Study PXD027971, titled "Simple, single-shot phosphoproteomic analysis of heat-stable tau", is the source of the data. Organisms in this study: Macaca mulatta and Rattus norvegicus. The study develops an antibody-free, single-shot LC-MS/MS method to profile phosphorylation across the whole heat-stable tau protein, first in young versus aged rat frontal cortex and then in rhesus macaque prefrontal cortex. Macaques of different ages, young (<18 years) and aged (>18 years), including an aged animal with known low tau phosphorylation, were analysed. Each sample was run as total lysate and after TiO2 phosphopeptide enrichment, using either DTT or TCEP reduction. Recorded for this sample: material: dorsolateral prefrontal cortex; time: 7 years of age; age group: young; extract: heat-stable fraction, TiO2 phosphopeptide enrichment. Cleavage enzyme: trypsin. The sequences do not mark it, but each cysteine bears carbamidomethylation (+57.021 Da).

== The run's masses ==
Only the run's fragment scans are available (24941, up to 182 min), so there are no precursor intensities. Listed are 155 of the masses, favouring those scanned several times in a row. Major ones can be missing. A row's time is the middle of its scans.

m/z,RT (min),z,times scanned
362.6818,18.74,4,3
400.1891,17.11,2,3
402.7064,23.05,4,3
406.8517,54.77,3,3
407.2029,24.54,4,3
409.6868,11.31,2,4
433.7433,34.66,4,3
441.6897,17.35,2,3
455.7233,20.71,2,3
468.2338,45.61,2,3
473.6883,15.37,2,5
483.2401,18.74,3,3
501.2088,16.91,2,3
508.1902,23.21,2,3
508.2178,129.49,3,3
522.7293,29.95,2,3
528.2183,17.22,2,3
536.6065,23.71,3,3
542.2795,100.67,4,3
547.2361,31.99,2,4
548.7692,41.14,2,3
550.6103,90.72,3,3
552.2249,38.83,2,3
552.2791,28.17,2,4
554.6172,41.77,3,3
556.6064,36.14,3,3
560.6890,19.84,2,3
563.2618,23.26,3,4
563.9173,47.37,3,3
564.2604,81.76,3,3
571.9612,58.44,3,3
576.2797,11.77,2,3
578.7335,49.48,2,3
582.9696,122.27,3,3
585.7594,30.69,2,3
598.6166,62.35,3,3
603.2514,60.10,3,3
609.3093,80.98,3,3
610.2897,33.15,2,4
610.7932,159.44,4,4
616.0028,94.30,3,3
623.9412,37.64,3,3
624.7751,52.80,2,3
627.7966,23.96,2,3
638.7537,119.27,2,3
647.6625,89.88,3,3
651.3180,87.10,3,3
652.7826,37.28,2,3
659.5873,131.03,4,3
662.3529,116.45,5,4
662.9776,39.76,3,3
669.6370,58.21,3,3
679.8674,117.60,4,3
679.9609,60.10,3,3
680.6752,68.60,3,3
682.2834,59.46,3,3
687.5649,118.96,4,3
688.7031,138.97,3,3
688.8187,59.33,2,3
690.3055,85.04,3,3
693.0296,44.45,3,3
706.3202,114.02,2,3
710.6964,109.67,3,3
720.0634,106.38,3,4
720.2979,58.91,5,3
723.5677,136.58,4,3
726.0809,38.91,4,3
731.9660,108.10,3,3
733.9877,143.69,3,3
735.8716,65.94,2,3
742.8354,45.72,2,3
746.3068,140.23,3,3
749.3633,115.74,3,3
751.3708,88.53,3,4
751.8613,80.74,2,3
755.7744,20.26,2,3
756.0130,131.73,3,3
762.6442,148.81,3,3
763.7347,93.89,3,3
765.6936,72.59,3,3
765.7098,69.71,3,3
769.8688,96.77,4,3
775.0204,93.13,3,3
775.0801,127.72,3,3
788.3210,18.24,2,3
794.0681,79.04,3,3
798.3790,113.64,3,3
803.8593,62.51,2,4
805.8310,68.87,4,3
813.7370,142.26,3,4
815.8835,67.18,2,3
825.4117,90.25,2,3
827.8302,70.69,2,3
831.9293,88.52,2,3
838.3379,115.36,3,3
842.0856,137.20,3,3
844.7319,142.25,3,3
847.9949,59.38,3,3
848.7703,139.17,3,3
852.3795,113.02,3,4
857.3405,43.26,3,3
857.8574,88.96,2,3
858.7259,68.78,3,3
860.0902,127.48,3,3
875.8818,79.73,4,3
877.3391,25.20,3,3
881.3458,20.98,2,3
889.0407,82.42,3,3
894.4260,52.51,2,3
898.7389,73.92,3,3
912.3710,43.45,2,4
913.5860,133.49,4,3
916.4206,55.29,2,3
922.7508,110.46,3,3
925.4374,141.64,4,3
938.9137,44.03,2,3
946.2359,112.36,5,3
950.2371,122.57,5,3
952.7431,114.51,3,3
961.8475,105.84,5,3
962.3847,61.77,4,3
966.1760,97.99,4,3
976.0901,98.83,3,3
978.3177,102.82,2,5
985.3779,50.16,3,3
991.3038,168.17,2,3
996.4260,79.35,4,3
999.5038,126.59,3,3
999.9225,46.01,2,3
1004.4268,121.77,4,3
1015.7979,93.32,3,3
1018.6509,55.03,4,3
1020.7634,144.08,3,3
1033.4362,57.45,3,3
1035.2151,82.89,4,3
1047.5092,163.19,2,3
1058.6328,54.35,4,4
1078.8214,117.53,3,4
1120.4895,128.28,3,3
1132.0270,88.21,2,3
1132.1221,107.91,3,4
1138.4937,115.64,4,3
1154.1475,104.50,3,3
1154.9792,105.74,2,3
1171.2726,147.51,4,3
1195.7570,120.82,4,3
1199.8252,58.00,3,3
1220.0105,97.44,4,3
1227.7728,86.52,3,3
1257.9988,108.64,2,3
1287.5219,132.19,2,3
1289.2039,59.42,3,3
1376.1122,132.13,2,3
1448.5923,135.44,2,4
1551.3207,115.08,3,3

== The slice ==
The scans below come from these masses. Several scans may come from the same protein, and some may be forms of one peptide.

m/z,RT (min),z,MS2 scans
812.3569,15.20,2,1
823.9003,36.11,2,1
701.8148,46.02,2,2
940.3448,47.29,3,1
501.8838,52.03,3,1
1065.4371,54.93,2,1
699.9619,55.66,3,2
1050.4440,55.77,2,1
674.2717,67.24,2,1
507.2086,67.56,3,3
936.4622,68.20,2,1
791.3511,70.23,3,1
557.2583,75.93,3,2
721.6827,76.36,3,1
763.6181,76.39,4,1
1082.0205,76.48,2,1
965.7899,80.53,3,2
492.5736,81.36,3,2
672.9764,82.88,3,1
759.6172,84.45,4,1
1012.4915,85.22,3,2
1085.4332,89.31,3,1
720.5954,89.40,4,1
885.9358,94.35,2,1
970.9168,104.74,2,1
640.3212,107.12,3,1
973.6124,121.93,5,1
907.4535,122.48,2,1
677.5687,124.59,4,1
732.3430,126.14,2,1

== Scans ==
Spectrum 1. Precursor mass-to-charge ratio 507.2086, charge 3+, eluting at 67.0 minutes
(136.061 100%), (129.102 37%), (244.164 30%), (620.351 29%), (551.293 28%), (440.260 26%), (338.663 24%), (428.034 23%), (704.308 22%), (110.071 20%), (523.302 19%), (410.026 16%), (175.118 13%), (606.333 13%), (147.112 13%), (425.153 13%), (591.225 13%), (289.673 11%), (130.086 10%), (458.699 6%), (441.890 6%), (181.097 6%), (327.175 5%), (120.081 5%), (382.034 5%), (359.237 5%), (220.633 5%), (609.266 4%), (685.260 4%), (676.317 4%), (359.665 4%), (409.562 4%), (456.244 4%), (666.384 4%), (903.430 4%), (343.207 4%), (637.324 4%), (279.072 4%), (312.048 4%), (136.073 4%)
Proposed peptide: no reliable match

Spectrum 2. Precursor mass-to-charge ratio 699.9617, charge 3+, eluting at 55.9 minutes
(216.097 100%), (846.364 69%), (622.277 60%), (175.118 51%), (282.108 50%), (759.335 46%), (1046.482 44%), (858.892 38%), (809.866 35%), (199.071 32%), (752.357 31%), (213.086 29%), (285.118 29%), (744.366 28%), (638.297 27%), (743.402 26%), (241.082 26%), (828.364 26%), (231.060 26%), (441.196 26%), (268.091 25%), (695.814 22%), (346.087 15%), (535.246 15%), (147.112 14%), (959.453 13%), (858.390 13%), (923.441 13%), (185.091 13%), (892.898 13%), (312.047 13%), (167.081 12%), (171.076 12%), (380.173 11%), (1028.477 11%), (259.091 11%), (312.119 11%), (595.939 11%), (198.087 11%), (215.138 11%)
Proposed peptide: TNS[+79.9663]PDLDTQSLSHSSGTDR 99%
Labelled peaks:
- y1, 175.118
- int(PD-CO), 185.091
- b2-H2O, 198.087
- b2-NH3, 199.071
- int(PD), 213.086
- b2, 216.097
- b3-H3PO4, 285.118
- y7 2+, 380.173
- int(PDLD), 441.196
- y5, 535.246
- y6, 622.277
- y12 2+, 638.297
- y13 2+, 695.814
- y14 2+, 752.357
- y7, 759.335
- y15 2+, 809.866
- y8-H2O, 828.364
- y8, 846.364
- y16 2+, 858.390
- y17-H3PO4 2+, 892.898
- y9, 959.453
- y10-H2O, 1028.477
- y10, 1046.482

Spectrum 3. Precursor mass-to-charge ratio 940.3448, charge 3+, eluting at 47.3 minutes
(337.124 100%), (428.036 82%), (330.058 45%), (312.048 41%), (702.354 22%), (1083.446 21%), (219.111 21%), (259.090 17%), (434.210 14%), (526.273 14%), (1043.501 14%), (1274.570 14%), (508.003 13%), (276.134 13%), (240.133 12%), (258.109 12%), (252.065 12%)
Proposed peptide: AFGESSTES[+79.9663]DEEEEEGCGHTHCVR 20%; alternatively AFGESS[+79.9663]TESDEEEEEGCGHTHCVR 15%; alternatively AFGES[+79.9663]STESDEEEEEGCGHTHCVR 15%; alternatively AFGESST[+79.9663]ESDEEEEEGCGHTHCVR 10%; alternatively another sequence or form 40%
The doubt is over which residue is modified.
Labelled peaks, taking the likeliest candidate:
- b2, 219.111
- b3, 276.134
- y3, 434.210
- y9, 1083.446

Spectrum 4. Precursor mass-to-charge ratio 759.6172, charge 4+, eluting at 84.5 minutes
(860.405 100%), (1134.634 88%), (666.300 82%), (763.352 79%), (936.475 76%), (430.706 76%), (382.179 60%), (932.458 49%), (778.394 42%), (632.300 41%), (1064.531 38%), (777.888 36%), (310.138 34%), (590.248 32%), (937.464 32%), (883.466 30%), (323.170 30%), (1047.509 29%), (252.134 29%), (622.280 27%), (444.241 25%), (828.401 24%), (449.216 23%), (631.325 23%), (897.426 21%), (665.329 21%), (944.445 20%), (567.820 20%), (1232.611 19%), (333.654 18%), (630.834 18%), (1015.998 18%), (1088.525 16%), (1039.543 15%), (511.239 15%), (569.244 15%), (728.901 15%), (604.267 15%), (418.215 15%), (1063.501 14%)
Proposed peptide: RRATLGPT[+79.9663]PTTPPQPPDPSQPPPGPMQH 65%; alternatively RRAT[+79.9663]LGPTPTTPPQPPDPSQPPPGPMQH 10%; alternatively RRATLGPTPTT[+79.9663]PPQPPDPSQPPPGPMQH 10%; alternatively RRATLGPTPT[+79.9663]TPPQPPDPSQPPPGPMQH 5%
The doubt is over which residue is modified.
Labelled peaks, taking the likeliest candidate:
- int(PPG), 252.134
- int(PPD), 310.138
- int(PPQ), 323.170
- y6 2+, 333.654
- y7 2+, 382.179
- y8 2+, 430.706
- b11-H3PO4 2+, 567.820
- y5, 569.244
- int(PPDPSQ), 622.280
- int(PPQPPD), 632.300
- b12 2+, 665.329
- y6, 666.300
- b14-H3PO4 2+, 728.901
- y7, 763.352
- b14 2+, 777.888
- b14 2+ isotope, 778.394
- y8, 860.405
- b17-H3PO4 2+, 883.466
- b17 2+, 932.458
- b20-H3PO4 2+, 1039.543
- b20 2+, 1088.525
- b11-H3PO4, 1134.634
- b11, 1232.611

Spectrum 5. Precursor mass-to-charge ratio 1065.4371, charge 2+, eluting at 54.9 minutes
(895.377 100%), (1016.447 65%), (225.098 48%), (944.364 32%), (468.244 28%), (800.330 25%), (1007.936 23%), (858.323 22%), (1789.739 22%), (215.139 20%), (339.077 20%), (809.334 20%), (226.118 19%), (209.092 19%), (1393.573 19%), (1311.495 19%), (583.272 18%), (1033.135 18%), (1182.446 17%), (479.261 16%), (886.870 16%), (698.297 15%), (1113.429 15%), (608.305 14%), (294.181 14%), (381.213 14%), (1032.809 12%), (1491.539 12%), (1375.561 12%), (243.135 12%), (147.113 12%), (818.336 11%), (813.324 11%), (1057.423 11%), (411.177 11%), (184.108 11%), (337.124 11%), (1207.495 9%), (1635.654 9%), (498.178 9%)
Proposed peptide: NKPGPNIES[+79.9663]GNEDDDSSFK 99%
Labelled peaks:
- y1, 147.113
- int(IE-CO), 215.139
- b2-NH3, 226.118
- int(IE), 243.135
- y2, 294.181
- y3, 381.213
- y4, 468.244
- int(PGPNI), 479.261
- y5, 583.272
- int(PGPNIE), 608.305
- y6, 698.297
- y7, 813.324
- y15-H3PO4 2+, 818.336
- y15-H2O 2+, 858.323
- y17-H3PO4 2+, 895.377
- y17 2+, 944.364
- parent-H3PO4 2+, 1016.447
- b10-NH3, 1057.423
- y10, 1113.429
- y11-H3PO4, 1182.446
- y12-H3PO4, 1311.495
- y17-H3PO4, 1789.739

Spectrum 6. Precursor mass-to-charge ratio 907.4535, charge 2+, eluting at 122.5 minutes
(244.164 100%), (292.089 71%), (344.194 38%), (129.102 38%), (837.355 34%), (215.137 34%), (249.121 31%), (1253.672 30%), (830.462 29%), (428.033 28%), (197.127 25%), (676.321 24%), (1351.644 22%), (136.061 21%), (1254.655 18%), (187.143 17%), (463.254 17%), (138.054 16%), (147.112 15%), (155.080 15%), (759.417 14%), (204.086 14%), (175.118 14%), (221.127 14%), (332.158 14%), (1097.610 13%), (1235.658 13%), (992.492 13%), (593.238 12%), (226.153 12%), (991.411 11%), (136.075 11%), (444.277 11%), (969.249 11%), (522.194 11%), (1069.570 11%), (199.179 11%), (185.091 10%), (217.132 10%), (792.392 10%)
Proposed peptide: ITFTPSS[+79.9663]GIASEVTVPK 80%; alternatively ITFTPS[+79.9663]SGIASEVTVPK 15%
The doubt is over which residue is modified.
Labelled peaks, taking the likeliest candidate:
- y1-H2O, 129.102
- y1, 147.112
- int(PS), 185.091
- a2, 187.143
- b2-H2O, 197.127
- b2, 215.137
- int(TF-CO), 221.127
- y2-H2O, 226.153
- y2, 244.164
- int(TF), 249.121
- b3-H2O, 344.194
- y4, 444.277
- b4, 463.254
- int(PSS[+79.9663]GI), 522.194
- y13 2+, 676.321
- y7, 759.417
- y8, 830.462
- y11-H3PO4, 1069.570
- y13-H3PO4, 1253.672
- y13, 1351.644

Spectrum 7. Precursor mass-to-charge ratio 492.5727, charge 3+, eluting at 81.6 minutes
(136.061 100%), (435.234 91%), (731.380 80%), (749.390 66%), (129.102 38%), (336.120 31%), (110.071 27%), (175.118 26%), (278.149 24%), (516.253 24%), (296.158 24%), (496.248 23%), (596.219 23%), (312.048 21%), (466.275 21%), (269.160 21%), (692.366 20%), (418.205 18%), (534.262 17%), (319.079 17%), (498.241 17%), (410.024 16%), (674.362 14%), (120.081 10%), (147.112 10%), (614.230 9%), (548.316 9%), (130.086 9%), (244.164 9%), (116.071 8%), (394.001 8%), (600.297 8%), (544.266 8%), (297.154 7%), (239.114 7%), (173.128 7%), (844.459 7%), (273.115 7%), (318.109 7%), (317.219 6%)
Proposed peptide: HT[+79.9663]PPTIGGSLPYR 95%
Labelled peaks:
- imm. H, 110.071
- y1, 175.118
- int(PPT-H2O), 278.149
- int(PPT), 296.158
- b2, 319.079
- y3-NH3, 418.205
- y3, 435.234
- b5-H3PO4, 516.253
- y4, 548.316
- b5-H2O, 596.219
- b5, 614.230
- y6-H2O, 674.362
- y6, 692.366
- y7-H2O, 731.380
- y7, 749.390
- y8-H2O, 844.459

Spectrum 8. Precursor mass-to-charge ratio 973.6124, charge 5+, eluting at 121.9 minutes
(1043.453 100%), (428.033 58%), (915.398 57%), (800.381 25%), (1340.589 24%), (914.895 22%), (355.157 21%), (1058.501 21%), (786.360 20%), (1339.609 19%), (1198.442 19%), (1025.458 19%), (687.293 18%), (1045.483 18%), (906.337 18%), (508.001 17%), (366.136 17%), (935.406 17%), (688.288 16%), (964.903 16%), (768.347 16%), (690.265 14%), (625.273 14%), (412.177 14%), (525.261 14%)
Proposed peptide: no peptide assigned

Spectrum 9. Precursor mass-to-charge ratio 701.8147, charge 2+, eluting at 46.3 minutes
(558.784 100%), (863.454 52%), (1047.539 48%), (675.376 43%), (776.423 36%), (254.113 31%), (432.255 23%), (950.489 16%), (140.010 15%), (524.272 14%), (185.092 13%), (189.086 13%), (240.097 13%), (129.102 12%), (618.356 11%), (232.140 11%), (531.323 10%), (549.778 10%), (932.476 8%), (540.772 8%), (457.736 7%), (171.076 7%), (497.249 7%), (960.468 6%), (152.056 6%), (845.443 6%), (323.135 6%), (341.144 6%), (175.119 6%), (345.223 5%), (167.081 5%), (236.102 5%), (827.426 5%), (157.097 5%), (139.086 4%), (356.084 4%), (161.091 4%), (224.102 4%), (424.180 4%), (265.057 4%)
Proposed peptide: TSS[+79.9663]PSSTGSVSLGR 99%
Labelled peaks:
- int(PS-CO), 157.097
- a2, 161.091
- int(PS-H2O), 167.081
- b2-H2O, 171.076
- y1, 175.119
- int(PS), 185.092
- b2, 189.086
- y2, 232.140
- int(S[+79.9663]P), 265.057
- y3, 345.223
- b3, 356.084
- y4, 432.255
- y11 2+, 524.272
- y5, 531.323
- y12-H3PO4 2+, 558.784
- y6, 618.356
- y7, 675.376
- y8, 776.423
- y9-H2O, 845.443
- y9, 863.454
- y10-H2O, 932.476
- y10, 950.489
- y11, 1047.539

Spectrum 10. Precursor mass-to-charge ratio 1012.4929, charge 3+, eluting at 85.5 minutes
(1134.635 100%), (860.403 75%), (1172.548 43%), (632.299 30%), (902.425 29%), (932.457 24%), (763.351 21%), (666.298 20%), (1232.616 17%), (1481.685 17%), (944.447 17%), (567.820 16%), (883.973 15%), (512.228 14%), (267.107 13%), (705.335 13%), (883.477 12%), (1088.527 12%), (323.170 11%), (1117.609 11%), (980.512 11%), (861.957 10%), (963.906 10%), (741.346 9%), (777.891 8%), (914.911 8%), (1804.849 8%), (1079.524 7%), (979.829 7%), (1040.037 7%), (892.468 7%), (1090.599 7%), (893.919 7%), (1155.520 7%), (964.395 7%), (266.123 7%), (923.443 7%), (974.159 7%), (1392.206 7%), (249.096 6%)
Proposed peptide: RRATLGPT[+79.9663]PTTPPQPPDPSQPPPGPMQH 50%; alternatively RRATLGPTPTT[+79.9663]PPQPPDPSQPPPGPMQH 20%; alternatively RRAT[+79.9663]LGPTPTTPPQPPDPSQPPPGPMQH 10%; alternatively RRATLGPTPT[+79.9663]TPPQPPDPSQPPPGPMQH 5%
The doubt is over which residue is modified.
Labelled peaks, taking the likeliest candidate:
- y2-H2O, 266.123
- y2-NH3, 267.107
- int(PPQ), 323.170
- y4, 512.228
- b11-H3PO4 2+, 567.820
- int(PPQPPD), 632.299
- y6, 666.298
- y14 2+, 741.346
- y7, 763.351
- b14 2+, 777.891
- y8, 860.403
- b17-H3PO4 2+, 883.477
- b17-H3PO4 2+ isotope, 883.973
- y17-NH3 2+, 893.919
- y17 2+, 902.425
- b17-H2O 2+, 923.443
- b17 2+, 932.457
- y18-NH3 2+, 944.447
- parent-H3PO4 3+, 979.829
- b20-H2O 2+, 1079.524
- b20 2+, 1088.527
- b11-H3PO4, 1134.635
- y11-NH3, 1155.520
- y11, 1172.548
- b11, 1232.616
- y14, 1481.685

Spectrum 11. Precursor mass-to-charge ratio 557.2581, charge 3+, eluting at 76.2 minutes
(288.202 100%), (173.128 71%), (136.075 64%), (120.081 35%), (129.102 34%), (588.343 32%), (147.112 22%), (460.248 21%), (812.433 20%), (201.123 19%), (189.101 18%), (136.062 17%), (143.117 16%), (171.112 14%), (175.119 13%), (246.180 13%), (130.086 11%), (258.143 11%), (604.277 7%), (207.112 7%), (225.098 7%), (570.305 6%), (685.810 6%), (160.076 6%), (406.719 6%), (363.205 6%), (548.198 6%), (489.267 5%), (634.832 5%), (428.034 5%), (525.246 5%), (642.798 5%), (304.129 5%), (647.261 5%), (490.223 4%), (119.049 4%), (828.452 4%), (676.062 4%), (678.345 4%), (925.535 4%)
Proposed peptide: S[+79.9663]FSEDVISHKGDLR 95%
Labelled peaks:
- imm. F, 120.081
- int(IS-CO), 173.128
- y1, 175.119
- int(IS), 201.123
- int(SH), 225.098
- y2, 288.202
- b3-H3PO4, 304.129
- y6 2+, 363.205
- y7 2+, 406.719
- y4, 460.248
- b5-H3PO4, 548.198
- y10 2+, 570.305
- y5, 588.343
- y11 2+, 634.832
- b12-H3PO4 2+, 642.798
- b6-H3PO4, 647.261
- y12 2+, 678.345
- y7, 812.433

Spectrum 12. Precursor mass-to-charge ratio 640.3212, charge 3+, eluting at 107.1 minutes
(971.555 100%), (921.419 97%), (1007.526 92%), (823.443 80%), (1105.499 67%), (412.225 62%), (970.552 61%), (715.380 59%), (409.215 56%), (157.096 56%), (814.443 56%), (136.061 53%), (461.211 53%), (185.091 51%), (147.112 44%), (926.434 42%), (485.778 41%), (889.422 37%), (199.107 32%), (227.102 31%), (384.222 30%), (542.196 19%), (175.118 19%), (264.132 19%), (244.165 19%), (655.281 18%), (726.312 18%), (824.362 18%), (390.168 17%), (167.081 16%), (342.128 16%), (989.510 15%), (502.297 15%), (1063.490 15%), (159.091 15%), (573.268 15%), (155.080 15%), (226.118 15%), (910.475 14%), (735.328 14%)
Proposed peptide: LKSPSMAVPSPGWVAS[+79.9663]PK 99%
Labelled peaks:
- y1, 147.112
- int(PG), 155.080
- y3-H3PO4 2+, 157.096
- imm. W, 159.091
- int(SP-H2O), 167.081
- int(SP), 185.091
- y2, 244.165
- y4-H3PO4, 384.222
- y8-H3PO4 2+, 412.225
- y8 2+, 461.211
- b7, 715.380
- b8, 814.443
- y8-H3PO4, 823.443
- y7, 824.362
- y9-H3PO4, 910.475
- y8, 921.419
- y10-H3PO4, 1007.526
- y10, 1105.499

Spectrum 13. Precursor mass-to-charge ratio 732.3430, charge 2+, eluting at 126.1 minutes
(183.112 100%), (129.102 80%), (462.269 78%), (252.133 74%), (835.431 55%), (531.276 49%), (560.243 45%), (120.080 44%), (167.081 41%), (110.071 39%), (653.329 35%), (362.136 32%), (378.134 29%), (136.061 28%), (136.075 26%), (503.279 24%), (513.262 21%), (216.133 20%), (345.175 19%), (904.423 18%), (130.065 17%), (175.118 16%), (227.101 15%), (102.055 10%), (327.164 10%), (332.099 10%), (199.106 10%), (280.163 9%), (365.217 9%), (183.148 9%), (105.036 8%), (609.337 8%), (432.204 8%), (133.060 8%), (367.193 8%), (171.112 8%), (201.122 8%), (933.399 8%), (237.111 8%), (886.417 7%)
Proposed peptide: no reliable match

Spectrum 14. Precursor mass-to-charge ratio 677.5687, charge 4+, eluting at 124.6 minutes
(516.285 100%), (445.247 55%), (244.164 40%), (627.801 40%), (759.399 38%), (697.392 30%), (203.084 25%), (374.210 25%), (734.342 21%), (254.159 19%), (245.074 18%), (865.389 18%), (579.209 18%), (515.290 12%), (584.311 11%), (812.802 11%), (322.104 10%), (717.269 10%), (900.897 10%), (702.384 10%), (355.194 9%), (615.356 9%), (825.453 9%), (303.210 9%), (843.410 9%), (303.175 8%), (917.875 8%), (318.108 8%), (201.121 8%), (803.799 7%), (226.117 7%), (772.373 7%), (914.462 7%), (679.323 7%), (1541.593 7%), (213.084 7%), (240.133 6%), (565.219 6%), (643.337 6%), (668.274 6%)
Proposed peptide: GPPDFS[+79.9663]SDEEREPTPILGSVAAAAGR selected as M+1 35%; alternatively GPPDFSS[+79.9663]DEEREPTPILGSVAAAAGR selected as M+1 25%; alternatively GPPDFSSDEEREPT[+79.9663]PILGSVAAAAGR selected as M+1 25%
The doubt is over which residue is modified.
Labelled peaks, taking the likeliest candidate:
- int(PD), 213.084
- int(DE), 245.074
- y3, 303.175
- y4, 374.210
- y5, 445.247
- y6, 516.285
- y7, 615.356
- y8, 702.384
- y9, 759.399
- b14-H2O 2+, 803.799
- b14 2+, 812.802
- b16 2+, 917.875

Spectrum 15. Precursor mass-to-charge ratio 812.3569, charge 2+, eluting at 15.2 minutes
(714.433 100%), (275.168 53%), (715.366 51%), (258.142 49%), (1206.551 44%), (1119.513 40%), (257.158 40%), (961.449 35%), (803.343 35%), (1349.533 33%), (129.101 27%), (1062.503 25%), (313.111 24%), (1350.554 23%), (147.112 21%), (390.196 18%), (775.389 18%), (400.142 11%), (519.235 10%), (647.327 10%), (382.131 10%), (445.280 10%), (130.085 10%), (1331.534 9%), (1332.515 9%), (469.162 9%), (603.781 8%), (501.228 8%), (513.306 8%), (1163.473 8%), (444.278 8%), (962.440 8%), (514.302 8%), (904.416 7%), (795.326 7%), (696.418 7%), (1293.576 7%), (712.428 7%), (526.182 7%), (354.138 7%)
Proposed peptide: EGSGSSGTGEQKEDQK 99%
Labelled peaks:
- y1-H2O, 129.101
- y1-NH3, 130.085
- y1, 147.112
- y2-H2O, 257.158
- y2-NH3, 258.142
- y2, 275.168
- b4-H2O, 313.111
- y3, 390.196
- b5-H2O, 400.142
- y4-H2O, 501.228
- y4, 519.235
- y11 2+, 603.781
- y5, 647.327
- y6, 775.389
- parent-H2O 2+, 803.343
- y7, 904.416
- y8, 961.449
- y9, 1062.503
- y10, 1119.513
- y11, 1206.551
- y12, 1293.576
- b14-H2O, 1331.534
- b14-NH3, 1332.515
- b14, 1349.533

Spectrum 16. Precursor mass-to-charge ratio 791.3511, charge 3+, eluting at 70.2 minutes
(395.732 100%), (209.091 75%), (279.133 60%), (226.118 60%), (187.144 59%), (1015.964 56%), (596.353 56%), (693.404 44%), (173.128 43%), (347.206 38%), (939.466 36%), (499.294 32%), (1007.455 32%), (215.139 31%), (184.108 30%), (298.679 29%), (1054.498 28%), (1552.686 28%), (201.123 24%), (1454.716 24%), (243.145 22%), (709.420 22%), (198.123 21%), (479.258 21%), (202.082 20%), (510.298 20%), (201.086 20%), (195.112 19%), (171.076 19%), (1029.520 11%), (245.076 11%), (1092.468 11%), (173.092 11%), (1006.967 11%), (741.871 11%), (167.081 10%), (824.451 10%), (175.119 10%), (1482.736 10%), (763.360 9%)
Proposed peptide: NKPGPNIES[+79.9663]GNEDDDSSFKIK selected as M+1 90%
Labelled peaks:
- b2-NH3, 226.118
- b2, 243.145
- int(PGPNI), 479.258
- y6, 709.420
- y7, 824.451
- y8, 939.466
- b19-H3PO4 2+, 1007.455
- y19-H3PO4 2+, 1015.964
- y9, 1054.498
- y14-H3PO4, 1552.686

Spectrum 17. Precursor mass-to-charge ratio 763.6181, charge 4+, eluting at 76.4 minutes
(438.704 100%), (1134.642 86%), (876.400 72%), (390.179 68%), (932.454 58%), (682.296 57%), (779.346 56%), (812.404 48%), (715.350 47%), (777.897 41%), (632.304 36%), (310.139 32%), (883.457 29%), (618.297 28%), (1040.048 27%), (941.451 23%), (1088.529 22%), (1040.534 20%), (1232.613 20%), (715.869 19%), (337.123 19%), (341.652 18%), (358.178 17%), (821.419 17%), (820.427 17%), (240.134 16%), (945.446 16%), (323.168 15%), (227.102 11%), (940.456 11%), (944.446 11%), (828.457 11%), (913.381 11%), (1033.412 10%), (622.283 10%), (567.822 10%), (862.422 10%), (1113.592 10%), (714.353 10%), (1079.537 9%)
Proposed peptide: RRATLGPT[+79.9663]PTTPPQPPDPSQPPPGPM[+15.9949]QH 40%; alternatively RRATLGPTPTT[+79.9663]PPQPPDPSQPPPGPM[+15.9949]QH 5%; alternatively RRAT[+79.9663]LGPTPTTPPQPPDPSQPPPGPM[+15.9949]QH 5%; alternatively another sequence or form 50%
The doubt is over which residue is modified.
Labelled peaks, taking the likeliest candidate:
- int(PPD), 310.139
- y6 2+, 341.652
- y7-CH4SO 2+, 358.178
- y7 2+, 390.179
- y8 2+, 438.704
- b11-H3PO4 2+, 567.822
- y6-CH4SO, 618.297
- int(PPDPSQ), 622.283
- int(PPQPPD), 632.304
- y6, 682.296
- y7-CH4SO, 715.350
- b14 2+, 777.897
- y7, 779.346
- y8-CH4SO, 812.404
- y8, 876.400
- b17 2+, 932.454
- y9-CH4SO, 940.456
- b20 2+, 1088.529
- b11-H3PO4, 1134.642
- b11, 1232.613

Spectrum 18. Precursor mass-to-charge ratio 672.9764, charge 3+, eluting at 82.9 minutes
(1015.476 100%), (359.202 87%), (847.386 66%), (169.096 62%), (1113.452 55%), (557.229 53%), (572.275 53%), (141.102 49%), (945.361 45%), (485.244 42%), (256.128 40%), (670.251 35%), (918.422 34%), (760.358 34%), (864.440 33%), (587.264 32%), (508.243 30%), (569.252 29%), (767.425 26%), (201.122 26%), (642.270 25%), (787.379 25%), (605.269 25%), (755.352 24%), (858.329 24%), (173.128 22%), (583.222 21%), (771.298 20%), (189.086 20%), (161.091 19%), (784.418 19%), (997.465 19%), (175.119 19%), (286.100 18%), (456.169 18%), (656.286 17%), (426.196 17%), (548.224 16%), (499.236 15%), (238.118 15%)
Proposed peptide: TSSESIISVPASSTSGS[+79.9663]PSR 98%
Labelled peaks:
- int(PA-CO), 141.102
- a2, 161.091
- int(PA), 169.096
- int(SI-CO), 173.128
- y1, 175.119
- b2, 189.086
- int(SI), 201.122
- int(PAS-H2O), 238.118
- int(PAS), 256.128
- y3, 359.202
- y5-H3PO4, 485.244
- y11-H3PO4 2+, 508.243
- y11-H2O 2+, 548.224
- y11 2+, 557.229
- y6-H3PO4, 572.275
- y5, 583.222
- b6-H2O, 587.264
- b6, 605.269
- y6, 670.251
- y8-H3PO4, 760.358
- y7, 771.298
- b8-H2O, 787.379
- y9-H3PO4, 847.386
- y8, 858.329
- y10-H3PO4, 918.422
- y9, 945.361
- y11-H3PO4, 1015.476
- y11, 1113.452

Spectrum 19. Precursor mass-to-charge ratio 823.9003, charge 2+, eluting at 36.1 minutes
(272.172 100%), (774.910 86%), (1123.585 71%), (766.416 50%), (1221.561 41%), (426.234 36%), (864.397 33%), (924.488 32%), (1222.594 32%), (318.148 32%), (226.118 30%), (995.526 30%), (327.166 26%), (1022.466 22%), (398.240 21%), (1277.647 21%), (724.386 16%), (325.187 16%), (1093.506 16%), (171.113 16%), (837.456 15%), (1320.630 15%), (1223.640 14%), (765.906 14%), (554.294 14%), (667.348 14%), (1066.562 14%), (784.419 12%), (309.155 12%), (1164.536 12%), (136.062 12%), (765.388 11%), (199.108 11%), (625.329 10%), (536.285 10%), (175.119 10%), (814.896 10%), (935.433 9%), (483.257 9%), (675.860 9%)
Proposed peptide: TPQVGAASAPAKES[+79.9663]PR 99%
Labelled peaks:
- a2, 171.113
- y1, 175.119
- b2, 199.108
- int(PQ), 226.118
- y2, 272.172
- b3-H2O, 309.155
- int(PQV), 325.187
- b3, 327.166
- a4, 398.240
- b4, 426.234
- b5, 483.257
- b6-H2O, 536.285
- b6, 554.294
- b7, 625.329
- y14-H3PO4 2+, 675.860
- y15-H3PO4 2+, 724.386
- b9-H2O, 765.388
- y7-H3PO4, 766.416
- parent-H3PO4 2+, 774.910
- parent-H2O 2+, 814.896
- y8-H3PO4, 837.456
- y7, 864.397
- y9-H3PO4, 924.488
- y8, 935.433
- y10-H3PO4, 995.526
- y9, 1022.466
- y11-H3PO4, 1066.562
- y10, 1093.506
- y12-H3PO4, 1123.585
- y11, 1164.536
- y12, 1221.561
- b14-H3PO4, 1277.647
- y13, 1320.630

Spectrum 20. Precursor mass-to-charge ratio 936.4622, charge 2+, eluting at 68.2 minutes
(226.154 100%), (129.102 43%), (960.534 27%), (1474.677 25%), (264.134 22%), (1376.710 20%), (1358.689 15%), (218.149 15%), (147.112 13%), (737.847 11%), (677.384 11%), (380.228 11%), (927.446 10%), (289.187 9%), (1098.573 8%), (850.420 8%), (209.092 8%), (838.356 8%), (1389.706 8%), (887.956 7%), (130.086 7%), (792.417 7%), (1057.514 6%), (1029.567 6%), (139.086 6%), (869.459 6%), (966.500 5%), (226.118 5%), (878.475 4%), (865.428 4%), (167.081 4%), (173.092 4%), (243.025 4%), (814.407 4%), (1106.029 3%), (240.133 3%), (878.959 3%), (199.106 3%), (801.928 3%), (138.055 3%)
Proposed peptide: ATPKPYSS[+79.9663]PSVSSTLAAK 80%; alternatively ATPKPYS[+79.9663]SPSVSSTLAAK 10%
The doubt is over which residue is modified.
Labelled peaks, taking the likeliest candidate:
- y1-H2O, 129.102
- y1-NH3, 130.086
- y1, 147.112
- b2, 173.092
- y2, 218.149
- y3, 289.187
- b4-H2O, 380.228
- y7, 677.384
- y14 2+, 737.847
- b8-H3PO4, 814.407
- y16 2+, 850.420
- parent-H2O 2+, 927.446
- y10, 960.534
- y14-H3PO4, 1376.710
- y14, 1474.677

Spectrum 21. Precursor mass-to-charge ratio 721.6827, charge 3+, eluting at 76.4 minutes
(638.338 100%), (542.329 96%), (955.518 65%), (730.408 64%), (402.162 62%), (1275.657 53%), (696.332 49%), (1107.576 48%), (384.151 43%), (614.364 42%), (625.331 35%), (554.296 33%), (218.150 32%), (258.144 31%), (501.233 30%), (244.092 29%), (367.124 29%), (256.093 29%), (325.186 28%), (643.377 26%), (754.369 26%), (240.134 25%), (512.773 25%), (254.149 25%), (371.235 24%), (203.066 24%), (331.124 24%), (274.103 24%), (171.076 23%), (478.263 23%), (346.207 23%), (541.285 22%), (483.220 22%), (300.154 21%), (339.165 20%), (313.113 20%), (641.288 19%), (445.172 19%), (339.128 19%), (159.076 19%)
Proposed peptide: GADSAVGTLPATS[+79.9663]PQSTPVQAK 98%
Labelled peaks:
- int(SA), 159.076
- int(DS), 203.066
- y2, 218.150
- int(SAV-H2O), 240.134
- b3, 244.092
- int(ADS-H2O), 256.093
- int(SAV), 258.144
- int(ADS), 274.103
- b4-H2O, 313.113
- int(PVQ), 325.186
- b4, 331.124
- y3, 346.207
- b5-H2O, 384.151
- b5, 402.162
- y9 2+, 478.263
- b6-H2O, 483.220
- b6, 501.233
- y10-H3PO4 2+, 512.773
- y5, 542.329
- b8-H2O, 641.288
- y6, 643.377
- y13 2+, 696.332
- y7, 730.408
- b9-H2O, 754.369
- y9, 955.518

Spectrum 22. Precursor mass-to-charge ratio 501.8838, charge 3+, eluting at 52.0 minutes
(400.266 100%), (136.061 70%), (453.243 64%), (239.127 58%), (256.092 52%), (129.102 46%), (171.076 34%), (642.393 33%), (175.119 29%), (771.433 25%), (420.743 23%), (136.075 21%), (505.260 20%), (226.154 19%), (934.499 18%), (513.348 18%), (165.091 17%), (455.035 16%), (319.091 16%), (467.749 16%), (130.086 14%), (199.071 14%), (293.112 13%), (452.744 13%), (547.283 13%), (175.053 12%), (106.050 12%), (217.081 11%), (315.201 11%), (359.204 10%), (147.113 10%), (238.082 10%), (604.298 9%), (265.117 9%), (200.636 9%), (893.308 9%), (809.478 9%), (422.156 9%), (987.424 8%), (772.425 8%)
Proposed peptide: S[+79.9663]EGSEYEEIPKR 50%; alternatively S[+79.9663]EGSEYEELPKR 50%
These differ only by I and L, which have the same mass.
Labelled peaks, taking the likeliest candidate:
- imm. Y, 136.075
- y1, 175.119
- b2-H3PO4, 199.071
- y3 2+, 200.636
- b3-H3PO4, 256.092
- y3, 400.266
- int(EYE), 422.156
- y7 2+, 467.749
- y4, 513.348
- y10 2+, 604.298
- y5, 642.393
- y6, 771.433
- b8-H3PO4, 893.308
- y7, 934.499

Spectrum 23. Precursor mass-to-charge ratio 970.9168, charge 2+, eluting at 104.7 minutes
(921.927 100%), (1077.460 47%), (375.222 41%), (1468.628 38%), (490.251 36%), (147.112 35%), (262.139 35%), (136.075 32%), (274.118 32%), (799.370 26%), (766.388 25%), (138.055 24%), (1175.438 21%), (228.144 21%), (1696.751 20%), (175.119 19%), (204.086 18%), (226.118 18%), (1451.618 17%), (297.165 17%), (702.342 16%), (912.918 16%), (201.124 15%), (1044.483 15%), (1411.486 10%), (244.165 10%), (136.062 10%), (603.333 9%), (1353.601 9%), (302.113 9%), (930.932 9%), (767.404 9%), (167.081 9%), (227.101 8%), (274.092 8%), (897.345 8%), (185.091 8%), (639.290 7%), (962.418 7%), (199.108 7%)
Proposed peptide: RAS[+79.9663]GSGVSDYDYLDLDK 60%; alternatively RASGSGVS[+79.9663]DYDYLDLDK 20%; alternatively RASGS[+79.9663]GVSDYDYLDLDK 15%
The doubt is over which residue is modified.
Labelled peaks, taking the likeliest candidate:
- imm. Y, 136.075
- y1, 147.112
- b2, 228.144
- y2, 262.139
- b3-H3PO4, 297.165
- y3, 375.222
- y4, 490.251
- y5, 603.333
- y6, 766.388
- b9-H3PO4, 799.370
- b9, 897.345
- parent-H3PO4 2+, 921.927
- y8, 1044.483
- b11-H3PO4, 1077.460
- b11, 1175.438
- b13-H3PO4, 1353.601
- b14-H3PO4, 1468.628
- b16-H3PO4, 1696.751

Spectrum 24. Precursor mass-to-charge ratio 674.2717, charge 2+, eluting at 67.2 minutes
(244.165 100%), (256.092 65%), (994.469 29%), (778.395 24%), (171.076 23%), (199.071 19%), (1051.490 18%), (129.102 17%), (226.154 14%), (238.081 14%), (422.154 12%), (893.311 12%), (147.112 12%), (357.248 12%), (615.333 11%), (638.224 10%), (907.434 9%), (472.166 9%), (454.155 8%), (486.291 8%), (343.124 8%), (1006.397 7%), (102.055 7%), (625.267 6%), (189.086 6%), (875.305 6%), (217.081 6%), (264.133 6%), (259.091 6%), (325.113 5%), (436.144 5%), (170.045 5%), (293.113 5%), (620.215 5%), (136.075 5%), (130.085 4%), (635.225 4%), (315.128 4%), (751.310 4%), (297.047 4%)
Proposed peptide: S[+79.9663]EGSEYEEIPK 50%; alternatively S[+79.9663]EGSEYEELPK 50%
These differ only by I and L, which have the same mass.
Labelled peaks, taking the likeliest candidate:
- imm. E, 102.055
- y1-H2O, 129.102
- y1-NH3, 130.085
- imm. Y, 136.075
- y1, 147.112
- int(SE-CO), 189.086
- b2-H3PO4, 199.071
- int(SE), 217.081
- y2-H2O, 226.154
- y2, 244.165
- b3-H3PO4, 256.092
- int(EE), 259.091
- int(EY), 293.113
- b2, 297.047
- b4-H3PO4, 343.124
- y3, 357.248
- int(EYE), 422.154
- b5-H3PO4, 472.166
- y4, 486.291
- y5, 615.333
- b6-H3PO4, 635.225
- y6, 778.395
- b8-H3PO4, 893.311
- y7, 907.434
- y8, 994.469
- b9-H3PO4, 1006.397
- y9, 1051.490

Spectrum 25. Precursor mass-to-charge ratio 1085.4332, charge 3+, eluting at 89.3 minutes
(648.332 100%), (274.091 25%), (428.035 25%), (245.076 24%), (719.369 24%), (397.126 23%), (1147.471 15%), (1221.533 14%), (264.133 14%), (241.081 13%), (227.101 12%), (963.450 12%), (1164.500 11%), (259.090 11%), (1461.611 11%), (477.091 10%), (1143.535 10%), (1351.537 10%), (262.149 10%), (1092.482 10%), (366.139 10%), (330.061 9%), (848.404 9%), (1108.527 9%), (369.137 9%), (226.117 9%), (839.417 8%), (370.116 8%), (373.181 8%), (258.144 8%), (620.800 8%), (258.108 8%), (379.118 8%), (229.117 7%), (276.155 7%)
Proposed peptide: no confident match

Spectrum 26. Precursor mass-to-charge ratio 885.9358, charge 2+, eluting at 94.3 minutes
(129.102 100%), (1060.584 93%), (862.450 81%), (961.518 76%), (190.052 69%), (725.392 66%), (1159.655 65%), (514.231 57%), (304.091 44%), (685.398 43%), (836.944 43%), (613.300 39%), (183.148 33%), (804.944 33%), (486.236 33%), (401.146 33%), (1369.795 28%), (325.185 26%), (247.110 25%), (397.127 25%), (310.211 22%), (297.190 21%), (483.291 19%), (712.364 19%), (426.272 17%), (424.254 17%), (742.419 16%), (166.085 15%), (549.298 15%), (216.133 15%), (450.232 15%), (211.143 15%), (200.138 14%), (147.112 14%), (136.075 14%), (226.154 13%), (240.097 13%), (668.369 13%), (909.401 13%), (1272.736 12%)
Proposed peptide: [+42.0106]-M[+15.9949]NPIVVVHGGGAGPIS[+79.9663]K 99%
Labelled peaks:
- y1-H2O, 129.102
- y1, 147.112
- int(PI-CO), 183.148
- b1, 190.052
- int(PI), 211.143
- y2-H3PO4, 216.133
- b2-CH4SO, 240.097
- b2, 304.091
- int(PIV), 310.211
- int(NPI), 325.185
- b3, 401.146
- int(NPIV), 424.254
- y4-H3PO4, 426.272
- b4-CH4SO, 450.232
- y5-H3PO4, 483.291
- a4, 486.236
- b4, 514.231
- b5-CH4SO, 549.298
- b5, 613.300
- y8-H3PO4, 668.369
- y15-H3PO4 2+, 685.398
- b6, 712.364
- y9-H3PO4, 725.392
- y16-H3PO4 2+, 742.419
- parent-H3PO4 2+, 836.944
- y10-H3PO4, 862.450
- y11-H3PO4, 961.518
- y12-H3PO4, 1060.584
- y13-H3PO4, 1159.655
- y14-H3PO4, 1272.736
- y15-H3PO4, 1369.795

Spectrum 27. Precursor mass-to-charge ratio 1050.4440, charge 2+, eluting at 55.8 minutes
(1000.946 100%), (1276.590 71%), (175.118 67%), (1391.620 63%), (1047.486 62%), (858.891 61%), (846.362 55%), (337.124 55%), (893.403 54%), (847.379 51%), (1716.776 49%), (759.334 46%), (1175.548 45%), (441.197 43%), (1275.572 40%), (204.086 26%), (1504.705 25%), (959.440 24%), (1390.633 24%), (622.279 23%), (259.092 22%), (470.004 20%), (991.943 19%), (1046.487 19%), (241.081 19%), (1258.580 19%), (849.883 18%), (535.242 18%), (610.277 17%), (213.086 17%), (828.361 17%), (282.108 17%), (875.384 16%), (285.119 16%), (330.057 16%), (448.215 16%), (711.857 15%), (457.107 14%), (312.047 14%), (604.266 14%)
Proposed peptide: T[+79.9663]NSPDLDTQ[+0.9840]SLSHSSGTDR selected as M+1 50%; alternatively TNS[+79.9663]PDLDTQSLSHSSGTDR selected as M+2 25%; alternatively T[+79.9663]NSPDLDTQSLSHSSGTDR selected as M+2 15%
Labelled peaks, taking the likeliest candidate:
- y1, 175.118
- int(PD), 213.086
- b3-H3PO4, 285.119
- int(PDLD), 441.197
- y4, 448.215
- y5, 535.242
- y6-H2O, 604.266
- b6-H3PO4, 610.277
- y6, 622.279
- y7, 759.334
- y8-H2O, 828.361
- y8, 846.362
- y16-H2O 2+, 849.883
- y16 2+, 858.891
- y17-H2O 2+, 893.403
- y9, 959.440
- parent-H3PO4 2+, 1000.946
- y10, 1046.487
- y10 isotope, 1047.486
- y11, 1175.548
- y12-H2O, 1258.580
- y12, 1276.590
- y13, 1391.620
- y14, 1504.705
- y16, 1716.776

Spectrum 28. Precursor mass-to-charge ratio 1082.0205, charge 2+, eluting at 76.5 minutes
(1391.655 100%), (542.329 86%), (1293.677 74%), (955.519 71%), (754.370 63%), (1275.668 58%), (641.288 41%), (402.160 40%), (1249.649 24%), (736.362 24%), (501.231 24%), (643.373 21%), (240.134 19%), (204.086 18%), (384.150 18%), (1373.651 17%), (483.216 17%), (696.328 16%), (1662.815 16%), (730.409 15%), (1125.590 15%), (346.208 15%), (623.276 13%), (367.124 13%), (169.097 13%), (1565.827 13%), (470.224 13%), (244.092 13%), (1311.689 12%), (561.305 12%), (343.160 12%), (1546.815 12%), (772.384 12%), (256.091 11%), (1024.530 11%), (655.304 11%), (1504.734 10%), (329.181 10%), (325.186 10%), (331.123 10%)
Same neutral mass as scan 21, in a different charge state and at about the same time. Recurring here: scan 21's b5, b6, y3, y5, y6, y7, y9 and y13 2+.
Proposed peptide: GADSAVGTLPATS[+79.9663]PQSTPVQAK 95%
Labelled peaks:
- int(PA), 169.097
- b3, 244.092
- int(PVQ), 325.186
- y3-NH3, 329.181
- b4, 331.123
- y3, 346.208
- b5-H2O, 384.150
- b5, 402.160
- b6-H2O, 483.216
- b6, 501.231
- y5, 542.329
- b8-H2O, 641.288
- y6, 643.373
- y13 2+, 696.328
- y7, 730.409
- b9-H2O, 754.370
- b9, 772.384
- y9, 955.519
- y10-H3PO4, 1024.530
- y11-H3PO4, 1125.590
- y13-H3PO4, 1293.677
- y13-H2O, 1373.651
- y13, 1391.655
- y14, 1504.734
- y16, 1662.815

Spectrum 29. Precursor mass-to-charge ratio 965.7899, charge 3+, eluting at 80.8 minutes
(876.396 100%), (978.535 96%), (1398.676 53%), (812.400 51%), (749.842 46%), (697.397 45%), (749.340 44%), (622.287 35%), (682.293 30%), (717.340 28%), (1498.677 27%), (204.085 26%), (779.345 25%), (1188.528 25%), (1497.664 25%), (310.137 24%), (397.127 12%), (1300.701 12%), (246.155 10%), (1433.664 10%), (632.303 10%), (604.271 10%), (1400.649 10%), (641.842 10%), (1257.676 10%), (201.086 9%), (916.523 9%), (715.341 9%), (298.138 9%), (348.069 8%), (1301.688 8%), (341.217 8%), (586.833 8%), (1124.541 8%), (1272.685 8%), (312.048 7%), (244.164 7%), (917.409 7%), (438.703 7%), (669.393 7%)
Proposed peptide: RATLGPTPTT[+79.9663]PPQPPDPSQPPPGPM[+15.9949]QH 70%; alternatively RATLGPTPT[+79.9663]TPPQPPDPSQPPPGPM[+15.9949]QH 20%
The doubt is over which residue is modified.
Labelled peaks, taking the likeliest candidate:
- int(PPD), 310.137
- y8 2+, 438.703
- b12-H3PO4 2+, 586.833
- int(PPQPPD), 632.303
- y6, 682.293
- b7, 697.397
- y14-CH4SO 2+, 717.340
- y14 2+, 749.340
- y14 2+ isotope, 749.842
- y7, 779.345
- y8-CH4SO, 812.400
- y8, 876.396
- b10-H3PO4, 978.535
- y11-CH4SO, 1124.541
- y11, 1188.528
- b13-H3PO4, 1300.701
- b13, 1398.676
- y14-CH4SO, 1433.664
- y14, 1497.664
- y14 isotope, 1498.677

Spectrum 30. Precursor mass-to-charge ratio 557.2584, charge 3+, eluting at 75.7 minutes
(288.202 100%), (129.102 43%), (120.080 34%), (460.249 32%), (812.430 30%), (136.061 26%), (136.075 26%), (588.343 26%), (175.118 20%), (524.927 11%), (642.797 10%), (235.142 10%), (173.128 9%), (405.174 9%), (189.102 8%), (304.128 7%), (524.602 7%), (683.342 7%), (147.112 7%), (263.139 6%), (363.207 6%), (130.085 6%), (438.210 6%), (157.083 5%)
The same precursor as scan 11. Recurring here: that scan's y1, y2, y4, y5, y6 2+ and y7.
Proposed peptide: S[+79.9663]FSEDVISHKGDLR 50%; alternatively SFS[+79.9663]EDVISHKGDLR 50%
The doubt is over which residue is modified.
Labelled peaks, taking the likeliest candidate:
- imm. F, 120.080
- y1, 175.118
- y2, 288.202
- b3-H3PO4, 304.128
- y6 2+, 363.207
- int(HKGD), 438.210
- y4, 460.249
- y5, 588.343
- b12-H3PO4 2+, 642.797
- y7, 812.430

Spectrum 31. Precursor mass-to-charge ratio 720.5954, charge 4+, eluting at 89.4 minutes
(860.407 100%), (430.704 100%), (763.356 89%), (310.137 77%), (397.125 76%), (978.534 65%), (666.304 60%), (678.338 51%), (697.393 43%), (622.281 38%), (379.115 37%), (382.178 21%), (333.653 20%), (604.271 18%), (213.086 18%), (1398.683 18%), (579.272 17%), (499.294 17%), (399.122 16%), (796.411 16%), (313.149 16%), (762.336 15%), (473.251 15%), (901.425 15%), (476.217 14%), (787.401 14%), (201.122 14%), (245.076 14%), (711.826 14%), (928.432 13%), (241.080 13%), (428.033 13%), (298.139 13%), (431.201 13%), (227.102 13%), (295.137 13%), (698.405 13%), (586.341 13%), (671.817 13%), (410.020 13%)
Proposed peptide: RATLGPTPTT[+79.9663]PPQPPDPSQPPPGPMQH 60%; alternatively RATLGPTPT[+79.9663]TPPQPPDPSQPPPGPMQH 25%; alternatively another sequence or form 15%
The doubt is over which residue is modified.
Labelled peaks, taking the likeliest candidate:
- int(PD), 213.086
- int(PSQ-H2O), 295.137
- int(PPD), 310.137
- int(PSQ), 313.149
- y6 2+, 333.653
- y7 2+, 382.178
- y8 2+, 430.704
- b5, 499.294
- int(PPDPSQ), 622.281
- y6, 666.304
- b7, 697.393
- y7, 763.356
- y8, 860.407
- b10-H3PO4, 978.534
- b13, 1398.683

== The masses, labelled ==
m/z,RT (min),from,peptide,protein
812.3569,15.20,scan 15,EGSGSSGTGEQKEDQK,HSPA9
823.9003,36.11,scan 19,TPQVGAASAPAKES[+79.9663]PR,TCOF1
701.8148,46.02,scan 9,TSS[+79.9663]PSSTGSVSLGR,ABLIM2
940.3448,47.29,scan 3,AFGESSTES[+79.9663]DEEEEEGCGHTHCVR (only a guess),"PPP1R11, if the peptide is right"
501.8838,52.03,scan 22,S[+79.9663]EGSEYEEIPKR (I or L uncertain),PRRC2A
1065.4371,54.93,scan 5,NKPGPNIES[+79.9663]GNEDDDSSFK,EIF5B
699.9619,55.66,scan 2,TNS[+79.9663]PDLDTQSLSHSSGTDR,ABLIM2
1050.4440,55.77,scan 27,T[+79.9663]NSPDLDTQ[+0.9840]SLSHSSGTDR selected as M+1 (modification uncertain),ABLIM2
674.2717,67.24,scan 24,S[+79.9663]EGSEYEEIPK (I or L uncertain),PRRC2A
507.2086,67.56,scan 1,unlabelled,-
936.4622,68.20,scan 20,ATPKPYSS[+79.9663]PSVSSTLAAK (site uncertain),TCOF1
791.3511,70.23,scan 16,NKPGPNIES[+79.9663]GNEDDDSSFKIK selected as M+1,EIF5B
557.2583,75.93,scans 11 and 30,S[+79.9663]FSEDVISHKGDLR,MACF1
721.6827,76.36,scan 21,GADSAVGTLPATS[+79.9663]PQSTPVQAK,TCOF1
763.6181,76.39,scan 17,RRATLGPT[+79.9663]PTTPPQPPDPSQPPPGPM[+15.9949]QH (only a guess),"PPP1R11, if the peptide is right"
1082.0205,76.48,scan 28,GADSAVGTLPATS[+79.9663]PQSTPVQAK,TCOF1
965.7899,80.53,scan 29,RATLGPTPTT[+79.9663]PPQPPDPSQPPPGPM[+15.9949]QH (site uncertain),PPP1R11
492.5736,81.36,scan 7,HT[+79.9663]PPTIGGSLPYR,ABI2
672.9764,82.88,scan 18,TSSESIISVPASSTSGS[+79.9663]PSR,ABLIM2
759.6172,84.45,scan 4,RRATLGPT[+79.9663]PTTPPQPPDPSQPPPGPMQH (site uncertain),PPP1R11
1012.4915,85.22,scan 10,RRATLGPT[+79.9663]PTTPPQPPDPSQPPPGPMQH (site uncertain),PPP1R11
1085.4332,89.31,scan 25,unlabelled,-
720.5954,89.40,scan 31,RATLGPTPTT[+79.9663]PPQPPDPSQPPPGPMQH (uncertain),"PPP1R11, if the peptide is right"
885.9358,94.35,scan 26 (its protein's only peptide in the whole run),[+42.0106]-M[+15.9949]NPIVVVHGGGAGPIS[+79.9663]K,ASRGL1 (rests on one peptide)
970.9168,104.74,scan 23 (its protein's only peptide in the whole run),RAS[+79.9663]GSGVSDYDYLDLDK (site uncertain),Trim9 (rests on one peptide)
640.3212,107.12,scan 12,LKSPSMAVPSPGWVAS[+79.9663]PK,BCL9L
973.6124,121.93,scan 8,unlabelled,-
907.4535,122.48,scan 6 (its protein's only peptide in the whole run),ITFTPSS[+79.9663]GIASEVTVPK (site uncertain),TNR (rests on one peptide)
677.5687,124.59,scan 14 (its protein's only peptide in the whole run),GPPDFS[+79.9663]SDEEREPTPILGSVAAAAGR selected as M+1 (site uncertain),TMPO (rests on one peptide)
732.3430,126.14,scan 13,unlabelled,-

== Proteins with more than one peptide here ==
- Scans 2, 9, 18 and 27: 3 peptides of Actin-binding LIM protein 2 (ABLIM2, H9G0T0). These scans cover residues 278-297, 373-386 and 519-537 of its 617 residues.
- Scans 4, 10 and 29: 2 peptides of E3 ubiquitin-protein ligase PPP1R11 (PPP1R11, Q5TM51). These scans cover residues 99-126 of its 126 residues. Scans 3, 17 and 31 may belong here too.
- Scans 5 and 16: 2 peptides of Eukaryotic translation initiation factor 5B (EIF5B, A0A5F7ZUP7). These scans cover residues 206-226 of its 1221 residues.
- Scans 19, 20, 21 and 28: 3 peptides of Treacle ribosome biogenesis factor 1 (TCOF1, A0A5F8AIZ1). These scans cover residues 444-459, 1301-1322 and 1424-1441 of its 1652 residues.
- Scans 22 and 24: 2 peptides of Protein PRRC2A (PRRC2A, Q5TM26). These scans cover residues 1092-1103 of its 2160 residues.